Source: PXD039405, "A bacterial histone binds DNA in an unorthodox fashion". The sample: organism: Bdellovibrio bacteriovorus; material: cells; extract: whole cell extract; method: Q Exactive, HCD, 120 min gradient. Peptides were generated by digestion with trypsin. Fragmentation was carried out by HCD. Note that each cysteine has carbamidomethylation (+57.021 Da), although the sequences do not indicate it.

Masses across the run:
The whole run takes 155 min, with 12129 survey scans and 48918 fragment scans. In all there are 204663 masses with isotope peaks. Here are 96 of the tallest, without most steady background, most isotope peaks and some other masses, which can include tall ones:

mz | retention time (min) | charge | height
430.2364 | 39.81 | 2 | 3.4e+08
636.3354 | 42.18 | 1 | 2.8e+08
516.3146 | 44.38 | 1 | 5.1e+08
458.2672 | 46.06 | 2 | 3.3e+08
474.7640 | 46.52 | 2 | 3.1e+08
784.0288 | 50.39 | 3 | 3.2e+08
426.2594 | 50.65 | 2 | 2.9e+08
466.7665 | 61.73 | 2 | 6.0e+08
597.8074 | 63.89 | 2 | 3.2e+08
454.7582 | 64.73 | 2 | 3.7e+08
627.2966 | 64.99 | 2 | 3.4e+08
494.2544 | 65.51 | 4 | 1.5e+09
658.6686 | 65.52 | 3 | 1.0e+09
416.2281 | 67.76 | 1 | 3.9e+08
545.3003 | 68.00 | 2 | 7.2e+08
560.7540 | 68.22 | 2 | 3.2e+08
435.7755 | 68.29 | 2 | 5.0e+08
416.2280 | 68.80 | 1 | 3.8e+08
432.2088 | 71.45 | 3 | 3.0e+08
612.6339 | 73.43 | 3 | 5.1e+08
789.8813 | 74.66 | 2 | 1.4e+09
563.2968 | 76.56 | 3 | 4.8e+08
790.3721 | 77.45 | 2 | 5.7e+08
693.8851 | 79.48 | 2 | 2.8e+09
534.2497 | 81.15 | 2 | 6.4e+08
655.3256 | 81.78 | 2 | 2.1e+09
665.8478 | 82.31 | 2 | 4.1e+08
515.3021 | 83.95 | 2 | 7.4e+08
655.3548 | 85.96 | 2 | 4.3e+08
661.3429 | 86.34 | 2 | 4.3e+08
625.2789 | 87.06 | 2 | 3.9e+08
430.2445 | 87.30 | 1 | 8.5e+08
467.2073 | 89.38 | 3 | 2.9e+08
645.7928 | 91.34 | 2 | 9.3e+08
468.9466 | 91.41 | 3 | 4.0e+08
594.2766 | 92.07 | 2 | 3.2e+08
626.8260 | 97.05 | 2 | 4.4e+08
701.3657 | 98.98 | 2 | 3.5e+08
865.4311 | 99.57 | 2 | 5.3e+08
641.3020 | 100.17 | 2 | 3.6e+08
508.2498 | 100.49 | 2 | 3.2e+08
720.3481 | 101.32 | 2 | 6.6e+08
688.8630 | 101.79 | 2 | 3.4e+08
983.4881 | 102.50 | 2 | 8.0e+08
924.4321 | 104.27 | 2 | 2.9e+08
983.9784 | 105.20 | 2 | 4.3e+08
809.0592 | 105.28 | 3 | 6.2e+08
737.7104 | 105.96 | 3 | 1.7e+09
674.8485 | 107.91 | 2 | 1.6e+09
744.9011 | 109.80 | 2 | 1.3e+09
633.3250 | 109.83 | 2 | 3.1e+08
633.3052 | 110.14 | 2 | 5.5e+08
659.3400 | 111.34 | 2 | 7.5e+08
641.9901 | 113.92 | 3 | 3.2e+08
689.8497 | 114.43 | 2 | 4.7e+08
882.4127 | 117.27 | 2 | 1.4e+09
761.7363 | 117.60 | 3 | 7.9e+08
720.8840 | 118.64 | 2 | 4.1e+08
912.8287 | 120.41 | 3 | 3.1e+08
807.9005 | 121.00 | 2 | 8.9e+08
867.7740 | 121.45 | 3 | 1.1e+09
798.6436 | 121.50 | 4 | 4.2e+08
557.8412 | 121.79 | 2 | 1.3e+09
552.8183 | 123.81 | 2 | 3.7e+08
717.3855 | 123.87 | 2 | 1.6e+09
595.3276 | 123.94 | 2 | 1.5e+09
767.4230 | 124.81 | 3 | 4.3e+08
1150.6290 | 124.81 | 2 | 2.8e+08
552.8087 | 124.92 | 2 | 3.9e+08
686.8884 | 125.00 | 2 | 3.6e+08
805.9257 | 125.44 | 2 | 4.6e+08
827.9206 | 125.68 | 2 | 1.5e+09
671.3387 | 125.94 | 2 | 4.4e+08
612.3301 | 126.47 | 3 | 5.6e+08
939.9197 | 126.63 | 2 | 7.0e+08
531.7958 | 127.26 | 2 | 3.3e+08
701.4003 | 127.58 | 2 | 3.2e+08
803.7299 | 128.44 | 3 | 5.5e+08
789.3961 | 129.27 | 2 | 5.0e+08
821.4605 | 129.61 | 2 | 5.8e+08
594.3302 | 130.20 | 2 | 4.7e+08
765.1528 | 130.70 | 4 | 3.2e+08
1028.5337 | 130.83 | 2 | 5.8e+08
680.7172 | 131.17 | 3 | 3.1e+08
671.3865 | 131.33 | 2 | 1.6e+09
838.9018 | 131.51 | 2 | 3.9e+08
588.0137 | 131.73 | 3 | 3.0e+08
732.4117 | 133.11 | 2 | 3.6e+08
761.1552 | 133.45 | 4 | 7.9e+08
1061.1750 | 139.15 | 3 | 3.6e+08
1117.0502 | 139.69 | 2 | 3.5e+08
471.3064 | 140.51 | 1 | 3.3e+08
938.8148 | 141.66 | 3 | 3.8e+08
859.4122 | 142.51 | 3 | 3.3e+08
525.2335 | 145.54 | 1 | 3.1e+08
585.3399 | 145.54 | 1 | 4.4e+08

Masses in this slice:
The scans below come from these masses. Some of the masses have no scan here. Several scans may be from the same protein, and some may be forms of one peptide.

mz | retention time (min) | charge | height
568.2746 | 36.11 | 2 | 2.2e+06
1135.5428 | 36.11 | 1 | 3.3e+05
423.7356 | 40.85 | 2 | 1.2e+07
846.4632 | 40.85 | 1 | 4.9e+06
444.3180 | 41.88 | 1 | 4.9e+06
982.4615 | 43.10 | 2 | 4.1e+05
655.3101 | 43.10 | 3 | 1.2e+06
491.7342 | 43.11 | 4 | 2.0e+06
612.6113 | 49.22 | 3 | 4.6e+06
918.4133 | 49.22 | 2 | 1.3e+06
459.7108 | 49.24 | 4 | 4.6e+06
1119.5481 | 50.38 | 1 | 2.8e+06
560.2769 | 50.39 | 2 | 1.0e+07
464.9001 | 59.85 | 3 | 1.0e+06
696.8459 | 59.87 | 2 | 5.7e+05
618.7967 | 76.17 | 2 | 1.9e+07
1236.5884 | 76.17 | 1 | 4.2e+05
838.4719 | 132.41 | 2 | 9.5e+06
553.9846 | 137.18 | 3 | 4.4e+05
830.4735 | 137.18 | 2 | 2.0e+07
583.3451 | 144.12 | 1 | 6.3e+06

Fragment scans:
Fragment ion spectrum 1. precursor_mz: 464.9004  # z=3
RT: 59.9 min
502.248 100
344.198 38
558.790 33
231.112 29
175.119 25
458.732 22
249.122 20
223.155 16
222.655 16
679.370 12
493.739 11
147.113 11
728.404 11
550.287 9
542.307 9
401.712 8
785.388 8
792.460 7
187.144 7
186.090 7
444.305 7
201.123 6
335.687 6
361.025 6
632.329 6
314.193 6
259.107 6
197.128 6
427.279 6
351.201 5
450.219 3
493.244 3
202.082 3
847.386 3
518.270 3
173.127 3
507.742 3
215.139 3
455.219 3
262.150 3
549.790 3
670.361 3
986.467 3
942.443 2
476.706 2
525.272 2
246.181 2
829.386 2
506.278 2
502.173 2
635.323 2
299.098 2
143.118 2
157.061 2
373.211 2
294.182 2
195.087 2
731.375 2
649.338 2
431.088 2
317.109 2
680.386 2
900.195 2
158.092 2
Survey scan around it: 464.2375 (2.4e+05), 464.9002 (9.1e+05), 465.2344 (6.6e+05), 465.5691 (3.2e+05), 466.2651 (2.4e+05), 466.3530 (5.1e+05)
Top hit: EFLSNDQDIRR
Assignment confidence: 99%
Peak labels:
mz,ion
502.248,y(8)++
344.198,y(5)++
558.790,y(9)++
175.119,y(1)
458.732,y(7)++
249.122,a(2)
222.655,y(3)++
493.739,y(8)-NH3++
542.307,y(4)-NH3
401.712,y(6)++
785.388,y(6)-NH3
444.305,y(3)
201.123,int LS
335.687,y(5)-NH3++
632.329,y(10)++
314.193,y(2)-NH3
259.107,b(2)-H2O
427.279,y(3)-NH3
450.219,y(7)-NH3++
493.244,y(8)-H2O++
202.082,int SN
173.127,int LS-CO
549.790,y(9)-H2O++
670.361,y(5)-NH3
986.467,y(8)-NH3
299.098,int SND-H2O
317.109,int SND
158.092,y(1)-NH3

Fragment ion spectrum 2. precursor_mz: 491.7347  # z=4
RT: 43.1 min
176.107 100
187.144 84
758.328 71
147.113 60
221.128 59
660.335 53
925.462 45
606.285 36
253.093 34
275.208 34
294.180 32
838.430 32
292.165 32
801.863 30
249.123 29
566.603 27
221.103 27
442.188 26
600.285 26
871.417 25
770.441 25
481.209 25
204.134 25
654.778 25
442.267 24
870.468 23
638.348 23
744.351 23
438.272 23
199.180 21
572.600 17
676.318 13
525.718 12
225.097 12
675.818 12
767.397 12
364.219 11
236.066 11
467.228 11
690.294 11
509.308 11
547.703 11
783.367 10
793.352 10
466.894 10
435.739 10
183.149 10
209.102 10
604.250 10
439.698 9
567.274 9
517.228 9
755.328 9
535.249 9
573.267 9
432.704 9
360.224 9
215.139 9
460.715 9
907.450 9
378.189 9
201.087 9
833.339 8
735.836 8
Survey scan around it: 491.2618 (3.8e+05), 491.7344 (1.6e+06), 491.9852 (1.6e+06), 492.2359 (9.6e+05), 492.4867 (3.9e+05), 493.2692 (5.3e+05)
Top hit: FTIDHSSNHSAEEAYKK
Assignment confidence: 99%
Peak labels:
mz,ion
147.113,y(1)
221.128,a(2)
925.462,y(8)
606.285,y(16)+++
275.208,y(2)
838.430,y(7)
801.863,y(14)++
249.123,b(2)
654.778,b(12)-H2O++
638.348,y(5)
744.351,y(13)++
438.272,y(3)
572.600,y(15)+++
676.318,y(12)++ isotope
675.818,y(12)++
767.397,y(6)
467.228,int TIDH
509.308,y(4)
793.352,y(14)-NH3++
907.450,y(8)-H2O
735.836,y(13)-NH3++

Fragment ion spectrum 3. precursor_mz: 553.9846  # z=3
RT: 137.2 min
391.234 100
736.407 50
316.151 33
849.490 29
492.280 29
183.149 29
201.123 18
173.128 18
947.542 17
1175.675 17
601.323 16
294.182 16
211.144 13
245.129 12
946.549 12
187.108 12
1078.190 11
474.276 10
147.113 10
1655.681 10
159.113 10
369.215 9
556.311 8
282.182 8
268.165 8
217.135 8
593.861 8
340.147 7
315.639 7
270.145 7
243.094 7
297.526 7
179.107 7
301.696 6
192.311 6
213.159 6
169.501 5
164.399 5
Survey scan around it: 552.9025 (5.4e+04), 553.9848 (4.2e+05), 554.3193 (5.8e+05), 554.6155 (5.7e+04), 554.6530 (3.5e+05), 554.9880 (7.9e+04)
Top hit: VSVTVDLPLMLTPFK
Assignment confidence: 99%
Peak labels:
mz,ion
391.234,y(3)
736.407,y(6)
316.151,int TVD
849.490,y(7)
492.280,y(4)
183.149,int LP-CO
201.123,int VT
173.128,int VT-CO
601.323,b(6)
294.182,y(2)
211.144,int LP
245.129,int LM
946.549,y(8)
187.108,b(2)
474.276,y(4)-H2O
147.113,y(1)
159.113,a(2)
369.215,b(4)-H2O
268.165,b(3)-H2O
217.135,int LM-CO

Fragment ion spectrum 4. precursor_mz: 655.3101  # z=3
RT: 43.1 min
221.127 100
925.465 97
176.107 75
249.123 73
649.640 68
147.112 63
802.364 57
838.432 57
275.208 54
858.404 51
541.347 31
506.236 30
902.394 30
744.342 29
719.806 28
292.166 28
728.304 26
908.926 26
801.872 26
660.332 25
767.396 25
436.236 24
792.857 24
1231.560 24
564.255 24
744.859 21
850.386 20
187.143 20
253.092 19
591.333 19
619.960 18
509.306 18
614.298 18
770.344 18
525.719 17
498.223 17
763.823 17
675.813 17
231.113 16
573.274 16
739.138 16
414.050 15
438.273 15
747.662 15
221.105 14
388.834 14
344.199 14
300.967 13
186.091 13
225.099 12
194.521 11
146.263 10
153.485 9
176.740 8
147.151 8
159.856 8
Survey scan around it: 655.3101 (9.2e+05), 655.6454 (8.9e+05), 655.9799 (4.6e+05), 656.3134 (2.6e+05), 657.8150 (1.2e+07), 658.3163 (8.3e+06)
The same neutral mass as scan 2, at another charge and at about the same time. The peaks in common include scan 2's y(3), y(4), y(6), y(7), y(8), y(12)++, y(13)++ and y(14)++.
Top hit: FTIDHSSNHSAEEAYKK
Assignment confidence: 99%
Peak labels:
mz,ion
221.127,a(2)
925.465,y(8)
249.123,b(2)
649.640,prec-NH3+++
147.112,y(1)
838.432,y(7)
275.208,y(2)
858.404,y(15)++
902.394,b(8)
744.342,y(13)++
719.806,b(13)-NH3++
292.166,int YK
728.304,b(13)++
908.926,y(16)++
801.872,y(14)++
767.396,y(6)
792.857,y(14)-H2O++
253.092,int DH
509.306,y(4)
614.298,b(5)
770.344,b(7)-H2O
763.823,b(14)++
675.813,y(12)++
231.113,b(2)-H2O
438.273,y(3)
344.199,b(3)-H2O
225.099,int HS

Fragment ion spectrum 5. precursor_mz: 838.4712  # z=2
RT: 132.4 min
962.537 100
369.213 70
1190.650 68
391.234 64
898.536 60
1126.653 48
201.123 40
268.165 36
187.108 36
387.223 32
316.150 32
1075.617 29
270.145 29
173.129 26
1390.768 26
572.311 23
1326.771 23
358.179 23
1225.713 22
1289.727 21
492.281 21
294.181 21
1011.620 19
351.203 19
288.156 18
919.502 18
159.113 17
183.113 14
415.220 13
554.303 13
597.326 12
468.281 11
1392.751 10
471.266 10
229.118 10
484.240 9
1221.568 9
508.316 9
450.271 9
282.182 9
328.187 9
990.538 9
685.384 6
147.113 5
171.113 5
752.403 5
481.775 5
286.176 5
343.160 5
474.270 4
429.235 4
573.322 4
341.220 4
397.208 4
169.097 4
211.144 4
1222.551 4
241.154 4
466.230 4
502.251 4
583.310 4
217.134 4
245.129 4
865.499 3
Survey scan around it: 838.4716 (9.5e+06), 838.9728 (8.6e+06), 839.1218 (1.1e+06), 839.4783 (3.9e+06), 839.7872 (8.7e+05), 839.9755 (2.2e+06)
Relative to scan 3, this peptide measures about 16.00 Da heavier. The peaks in common include scan 3's b(2), y(1), y(2), y(3) and y(4). Shifted by that mass: that scan's y(6) to 752.403, y(8) to 962.537.
Top hit: VSVTVDLPLM[+15.9949]LTPFK
Assignment confidence: 99%
Peak labels:
mz,ion
962.537,y(8)
369.213,b(4)-H2O
1190.650,y(10)
391.234,y(3)
898.536,y(8)-CH4SO
1126.653,y(10)-CH4SO
201.123,int VT
268.165,b(3)-H2O
187.108,b(2)
387.223,b(4)
316.150,int TVD
1075.617,y(9)
270.145,int SVT-H2O
173.129,int VT-CO
1390.768,y(12)
572.311,int PLM[+15.9949]LT
1326.771,y(12)-CH4SO
358.179,int PLM[+15.9949]
1225.713,y(11)-CH4SO
1289.727,y(11)
492.281,y(4)
294.181,y(2)
1011.620,y(9)-CH4SO
288.156,int SVT
159.113,a(2)
183.113,int VT-H2O
415.220,int VTVD
468.281,b(5)-H2O
471.266,int LPLM[+15.9949]
229.118,int DL
328.187,int VDL
147.113,y(1)
752.403,y(6)
481.775,y(8)++
286.176,b(3)
474.270,y(4)-H2O
429.235,int TVDL
169.097,b(2)-H2O
211.144,int LP
583.310,b(6)-H2O
217.134,int PF-CO
245.129,int PF

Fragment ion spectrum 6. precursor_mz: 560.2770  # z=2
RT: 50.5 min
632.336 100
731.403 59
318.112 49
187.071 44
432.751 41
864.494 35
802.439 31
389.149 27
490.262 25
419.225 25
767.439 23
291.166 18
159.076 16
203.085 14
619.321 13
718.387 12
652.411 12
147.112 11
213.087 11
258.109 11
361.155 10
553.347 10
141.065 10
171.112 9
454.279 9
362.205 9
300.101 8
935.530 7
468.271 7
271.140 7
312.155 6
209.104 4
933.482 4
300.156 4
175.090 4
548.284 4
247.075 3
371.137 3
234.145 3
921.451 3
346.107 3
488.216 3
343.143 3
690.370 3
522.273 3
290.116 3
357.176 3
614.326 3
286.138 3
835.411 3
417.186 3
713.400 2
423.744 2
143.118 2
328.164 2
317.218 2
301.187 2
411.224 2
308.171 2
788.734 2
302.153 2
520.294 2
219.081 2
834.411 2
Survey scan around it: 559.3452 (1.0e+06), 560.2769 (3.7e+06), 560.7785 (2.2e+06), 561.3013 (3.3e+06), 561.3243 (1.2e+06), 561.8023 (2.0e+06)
Top hit: ADMAVAAAGAGSK
Assignment confidence: 99%
Peak labels:
mz,ion
632.336,y(8)
731.403,y(9)
318.112,b(3)
187.071,b(2)
802.439,y(10)
389.149,b(4)
490.262,y(6)
419.225,y(5)
291.166,y(3)
159.076,a(2)
203.085,int MA
147.112,y(1)
361.155,a(4)
171.112,int AV
362.205,y(4)
300.101,b(3)-H2O
271.140,int AAAG
933.482,y(11)
175.090,int MA-CO
247.075,int DM
371.137,b(4)-H2O
234.145,y(2)
488.216,b(5)
290.116,a(3)
614.326,y(8)-H2O
713.400,y(9)-H2O
143.118,int AV-CO
302.153,int MAV
219.081,int DM-CO

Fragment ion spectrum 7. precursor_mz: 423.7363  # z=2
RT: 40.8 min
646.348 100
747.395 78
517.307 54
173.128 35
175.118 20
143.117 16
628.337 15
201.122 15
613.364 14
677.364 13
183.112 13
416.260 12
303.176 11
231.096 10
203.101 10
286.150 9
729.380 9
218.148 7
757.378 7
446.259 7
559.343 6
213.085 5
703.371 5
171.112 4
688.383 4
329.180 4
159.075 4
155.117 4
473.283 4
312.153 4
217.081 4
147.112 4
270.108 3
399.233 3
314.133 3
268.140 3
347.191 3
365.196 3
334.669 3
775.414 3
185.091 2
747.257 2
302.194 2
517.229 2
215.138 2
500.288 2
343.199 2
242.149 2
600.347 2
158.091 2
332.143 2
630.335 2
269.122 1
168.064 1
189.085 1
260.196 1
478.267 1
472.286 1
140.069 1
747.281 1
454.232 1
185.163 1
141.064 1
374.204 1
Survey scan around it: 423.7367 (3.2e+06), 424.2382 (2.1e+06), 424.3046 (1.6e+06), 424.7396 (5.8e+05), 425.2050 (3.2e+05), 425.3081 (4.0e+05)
Top hit: VTETLQR
Assignment confidence: 99%
Peak labels:
mz,ion
646.348,y(5)
747.395,y(6)
517.307,y(4)
173.128,a(2)
175.118,y(1)
628.337,y(5)-H2O
201.122,b(2)
183.112,b(2)-H2O
416.260,y(3)
303.176,y(2)
231.096,int TE
203.101,int TE-CO
286.150,y(2)-NH3
729.380,y(6)-H2O
213.085,int TE-H2O
312.153,b(3)-H2O
399.233,y(3)-NH3
314.133,int TET-H2O
365.196,y(6)-H2O++
215.138,int TL
242.149,int LQ
158.091,y(1)-NH3
332.143,int TET
374.204,y(6)++

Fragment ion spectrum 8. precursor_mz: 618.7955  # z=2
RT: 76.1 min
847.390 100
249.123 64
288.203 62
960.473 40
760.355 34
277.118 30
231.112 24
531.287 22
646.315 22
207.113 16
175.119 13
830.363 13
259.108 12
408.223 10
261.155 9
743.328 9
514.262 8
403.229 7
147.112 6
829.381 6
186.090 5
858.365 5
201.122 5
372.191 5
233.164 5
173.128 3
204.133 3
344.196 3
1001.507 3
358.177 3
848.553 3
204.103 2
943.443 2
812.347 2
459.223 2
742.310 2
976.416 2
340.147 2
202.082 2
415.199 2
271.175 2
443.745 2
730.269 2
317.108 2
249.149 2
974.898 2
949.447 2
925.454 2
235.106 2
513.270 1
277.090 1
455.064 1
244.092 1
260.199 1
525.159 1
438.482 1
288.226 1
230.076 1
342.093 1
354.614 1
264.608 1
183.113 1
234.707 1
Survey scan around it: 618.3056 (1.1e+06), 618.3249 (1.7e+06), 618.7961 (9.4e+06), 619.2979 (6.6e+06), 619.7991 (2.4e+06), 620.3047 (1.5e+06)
Top hit: EFLSNDQDIR
Assignment confidence: 99%
Peak labels:
mz,ion
847.390,y(7)
249.123,a(2)
288.203,y(2)
960.473,y(8)
760.355,y(6)
277.118,b(2)
531.287,y(4)
646.315,y(5)
175.119,y(1)
830.363,y(7)-NH3
259.108,b(2)-H2O
743.328,y(6)-NH3
514.262,y(4)-NH3
403.229,y(3)
829.381,y(7)-H2O
201.122,int LS
372.191,b(3)-H2O
173.128,int LS-CO
943.443,y(8)-NH3
459.223,b(4)-H2O
202.082,int SN
271.175,y(2)-NH3
317.108,int SND
244.092,int DQ
230.076,int ND
183.113,int LS-H2O

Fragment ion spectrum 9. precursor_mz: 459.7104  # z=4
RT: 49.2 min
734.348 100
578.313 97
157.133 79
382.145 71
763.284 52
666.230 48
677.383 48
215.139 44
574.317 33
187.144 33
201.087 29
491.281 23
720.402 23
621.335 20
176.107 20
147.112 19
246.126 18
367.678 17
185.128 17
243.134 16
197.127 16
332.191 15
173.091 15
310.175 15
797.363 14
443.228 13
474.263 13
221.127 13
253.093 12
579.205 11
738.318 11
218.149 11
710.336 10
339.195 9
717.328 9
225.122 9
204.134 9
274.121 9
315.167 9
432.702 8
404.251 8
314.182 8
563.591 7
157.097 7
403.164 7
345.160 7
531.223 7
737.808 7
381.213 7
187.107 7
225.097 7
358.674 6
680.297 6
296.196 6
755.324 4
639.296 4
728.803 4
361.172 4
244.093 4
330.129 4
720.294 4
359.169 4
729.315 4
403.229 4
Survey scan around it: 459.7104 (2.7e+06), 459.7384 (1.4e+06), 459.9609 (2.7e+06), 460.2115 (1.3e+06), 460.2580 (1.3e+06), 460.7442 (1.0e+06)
Against scan 4, this peptide measures about 128.10 Da lighter. Shared peaks include that scan's y(1). Shifted by that mass: scan 4's y(3) to 310.175 (y(2) here), y(4) to 381.213 (y(3) here), y(6) to 639.296 (y(5) here), y(7) to 710.336 (y(6) here), y(8) to 797.363 (y(7) here).
Top hit: FTIDHSSNHSAEEAYK
Assignment confidence: 90%
Peak labels:
mz,ion
147.112,y(1)
310.175,y(2)
797.363,y(7)
221.127,a(2)
710.336,y(6)
563.591,y(15)+++
737.808,y(13)++
381.213,y(3)
680.297,y(12)++
755.324,b(14)-NH3++
639.296,y(5)
728.803,y(13)-H2O++

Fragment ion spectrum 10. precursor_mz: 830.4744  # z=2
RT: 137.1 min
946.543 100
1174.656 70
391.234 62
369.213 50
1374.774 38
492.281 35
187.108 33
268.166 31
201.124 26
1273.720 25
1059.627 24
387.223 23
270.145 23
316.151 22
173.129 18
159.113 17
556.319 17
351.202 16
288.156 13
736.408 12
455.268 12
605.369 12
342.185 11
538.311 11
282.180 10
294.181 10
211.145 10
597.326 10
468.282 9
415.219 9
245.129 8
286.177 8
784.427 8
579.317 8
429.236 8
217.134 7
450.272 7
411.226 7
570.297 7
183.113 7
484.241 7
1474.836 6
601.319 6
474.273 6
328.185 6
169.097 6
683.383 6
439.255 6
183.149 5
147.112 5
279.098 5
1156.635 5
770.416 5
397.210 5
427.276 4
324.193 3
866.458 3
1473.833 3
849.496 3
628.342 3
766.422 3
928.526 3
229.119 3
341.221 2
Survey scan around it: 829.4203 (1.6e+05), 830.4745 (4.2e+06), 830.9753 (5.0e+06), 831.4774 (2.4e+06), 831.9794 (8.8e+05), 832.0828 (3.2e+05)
Same neutral mass as scan 3, in a different charge state and at about the same time. The peaks in common include that scan's b(6), y(1), y(2), y(3), y(4), y(6), y(7) and y(8).
Top hit: VSVTVDLPLMLTPFK
Assignment confidence: 99%
Peak labels:
mz,ion
946.543,y(8)
1174.656,y(10)
391.234,y(3)
369.213,b(4)-H2O
1374.774,y(12)
492.281,y(4)
187.108,b(2)
268.166,b(3)-H2O
201.124,int VT
1273.720,y(11)
1059.627,y(9)
387.223,b(4)
270.145,int SVT-H2O
316.151,int TVD
173.129,int VT-CO
159.113,a(2)
556.319,int PLMLT
288.156,int SVT
736.408,y(6)
455.268,int LPLM
605.369,y(5)
342.185,int PLM
294.181,y(2)
211.145,int LP
468.282,b(5)-H2O
415.219,int VTVD
245.129,int PF
286.177,b(3)
579.317,y(10)-NH3++
429.236,int TVDL
217.134,int PF-CO
183.113,int VT-H2O
601.319,b(6)
474.273,y(4)-H2O
328.185,int VDL
169.097,b(2)-H2O
439.255,int DLPL
183.149,int LP-CO
147.112,y(1)
1156.635,y(10)-H2O
1473.833,y(13)
849.496,y(7)
928.526,y(8)-H2O
229.119,int DL

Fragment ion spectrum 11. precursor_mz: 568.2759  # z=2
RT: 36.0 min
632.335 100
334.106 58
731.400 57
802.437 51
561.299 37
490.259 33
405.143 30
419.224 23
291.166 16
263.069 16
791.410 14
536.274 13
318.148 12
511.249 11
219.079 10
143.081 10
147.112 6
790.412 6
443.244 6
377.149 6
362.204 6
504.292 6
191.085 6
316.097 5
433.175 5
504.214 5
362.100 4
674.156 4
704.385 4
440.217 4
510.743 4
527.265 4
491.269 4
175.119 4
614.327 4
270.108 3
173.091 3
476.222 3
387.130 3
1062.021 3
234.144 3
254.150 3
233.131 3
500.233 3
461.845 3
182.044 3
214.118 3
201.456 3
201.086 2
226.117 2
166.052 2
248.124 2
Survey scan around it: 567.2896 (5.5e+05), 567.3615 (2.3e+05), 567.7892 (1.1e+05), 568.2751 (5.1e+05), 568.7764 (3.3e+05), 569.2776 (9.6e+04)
Relative to scan 6, the neutral mass is about 16.00 Da heavier. Shared peaks include that scan's y(2), y(3), y(4), y(5), y(6), y(8), y(9) and y(10). Shifted by that mass: scan 6's b(3) to 334.106, b(4) to 405.143, b(5) to 504.214.
Top hit: ADM[+15.9949]AVAAAGAGSK
Assignment confidence: 99%
Peak labels:
mz,ion
632.335,y(8)
334.106,b(3)
731.400,y(9)
802.437,y(10)
561.299,y(7)
490.259,y(6)
405.143,b(4)
419.224,y(5)
291.166,y(3)
263.069,int DM[+15.9949]
536.274,prec-CH4SO++
318.148,int M[+15.9949]AV
511.249,b(6)-CH4SO
219.079,int M[+15.9949]A
143.081,int AA
147.112,y(1)
377.149,a(4)
362.204,y(4)
191.085,int M[+15.9949]A-CO
316.097,b(3)-H2O
433.175,int DM[+15.9949]AV
504.214,b(5)
614.327,y(8)-H2O
270.108,b(3)-CH4SO
387.130,b(4)-H2O
234.144,y(2)
214.118,int AAA

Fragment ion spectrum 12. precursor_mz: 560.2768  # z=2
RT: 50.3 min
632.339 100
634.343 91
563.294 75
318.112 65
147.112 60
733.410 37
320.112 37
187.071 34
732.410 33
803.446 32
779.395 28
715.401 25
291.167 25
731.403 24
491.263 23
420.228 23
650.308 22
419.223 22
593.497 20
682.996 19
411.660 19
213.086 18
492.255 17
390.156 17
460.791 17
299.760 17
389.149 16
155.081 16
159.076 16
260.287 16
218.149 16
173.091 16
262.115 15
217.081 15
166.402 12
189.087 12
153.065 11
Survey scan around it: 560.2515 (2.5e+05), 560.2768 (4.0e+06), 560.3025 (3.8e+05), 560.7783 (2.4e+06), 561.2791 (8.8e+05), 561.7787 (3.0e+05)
The same precursor as scan 6 and at about the same time. The peaks in common include scan 6's b(2), b(3), b(4), y(1), y(3), y(5), y(8) and y(9).
Top hit: ADMAVAAAGAGSK
Assignment confidence: 99%
Peak labels:
mz,ion
632.339,y(8)
318.112,b(3)
147.112,y(1)
187.071,b(2)
291.167,y(3)
731.403,y(9)
419.223,y(5)
389.149,b(4)
159.076,a(2)

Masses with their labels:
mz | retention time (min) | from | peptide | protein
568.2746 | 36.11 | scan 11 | ADM[+15.9949]AVAAAGAGSK | Polyhydroxyalkanoic acid system protein (Q6MI58)
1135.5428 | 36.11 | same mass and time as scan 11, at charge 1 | ADM[+15.9949]AVAAAGAGSK | Polyhydroxyalkanoic acid system protein (Q6MI58)
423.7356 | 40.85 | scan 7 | VTETLQR | Polyhydroxyalkanoic acid system protein (Q6MI58)
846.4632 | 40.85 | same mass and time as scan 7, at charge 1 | VTETLQR | Polyhydroxyalkanoic acid system protein (Q6MI58)
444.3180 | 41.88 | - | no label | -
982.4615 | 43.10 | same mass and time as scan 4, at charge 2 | FTIDHSSNHSAEEAYKK | Polyhydroxyalkanoic acid system protein (Q6MI58)
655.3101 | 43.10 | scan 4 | FTIDHSSNHSAEEAYKK | Polyhydroxyalkanoic acid system protein (Q6MI58)
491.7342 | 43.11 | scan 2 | FTIDHSSNHSAEEAYKK | Polyhydroxyalkanoic acid system protein (Q6MI58)
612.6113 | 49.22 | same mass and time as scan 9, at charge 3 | FTIDHSSNHSAEEAYK | Polyhydroxyalkanoic acid system protein (Q6MI58)
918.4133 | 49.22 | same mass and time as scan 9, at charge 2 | FTIDHSSNHSAEEAYK | Polyhydroxyalkanoic acid system protein (Q6MI58)
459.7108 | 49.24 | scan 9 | FTIDHSSNHSAEEAYK | Polyhydroxyalkanoic acid system protein (Q6MI58)
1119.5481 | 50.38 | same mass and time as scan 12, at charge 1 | ADMAVAAAGAGSK | Polyhydroxyalkanoic acid system protein (Q6MI58)
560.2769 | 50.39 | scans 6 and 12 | ADMAVAAAGAGSK | Polyhydroxyalkanoic acid system protein (Q6MI58)
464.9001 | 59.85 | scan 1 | EFLSNDQDIRR | Polyhydroxyalkanoic acid system protein (Q6MI58)
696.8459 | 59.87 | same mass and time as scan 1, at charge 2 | EFLSNDQDIRR | Polyhydroxyalkanoic acid system protein (Q6MI58)
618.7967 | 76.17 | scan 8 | EFLSNDQDIR | Polyhydroxyalkanoic acid system protein (Q6MI58)
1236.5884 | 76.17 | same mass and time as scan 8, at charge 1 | EFLSNDQDIR | Polyhydroxyalkanoic acid system protein (Q6MI58)
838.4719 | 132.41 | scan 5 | VSVTVDLPLM[+15.9949]LTPFK | Polyhydroxyalkanoic acid system protein (Q6MI58)
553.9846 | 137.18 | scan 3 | VSVTVDLPLMLTPFK | Polyhydroxyalkanoic acid system protein (Q6MI58)
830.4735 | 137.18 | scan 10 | VSVTVDLPLMLTPFK | Polyhydroxyalkanoic acid system protein (Q6MI58)
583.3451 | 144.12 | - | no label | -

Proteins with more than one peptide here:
- Scans 1, 2, 3, 4, 5, 6, 7, 8, 9, 10, 11 and 12: 7 peptides of Polyhydroxyalkanoic acid system protein (Bd3312, Q6MI58). These scans cover residues 4-20, 23-33, 58-85 and 88-94 of its 101 residues.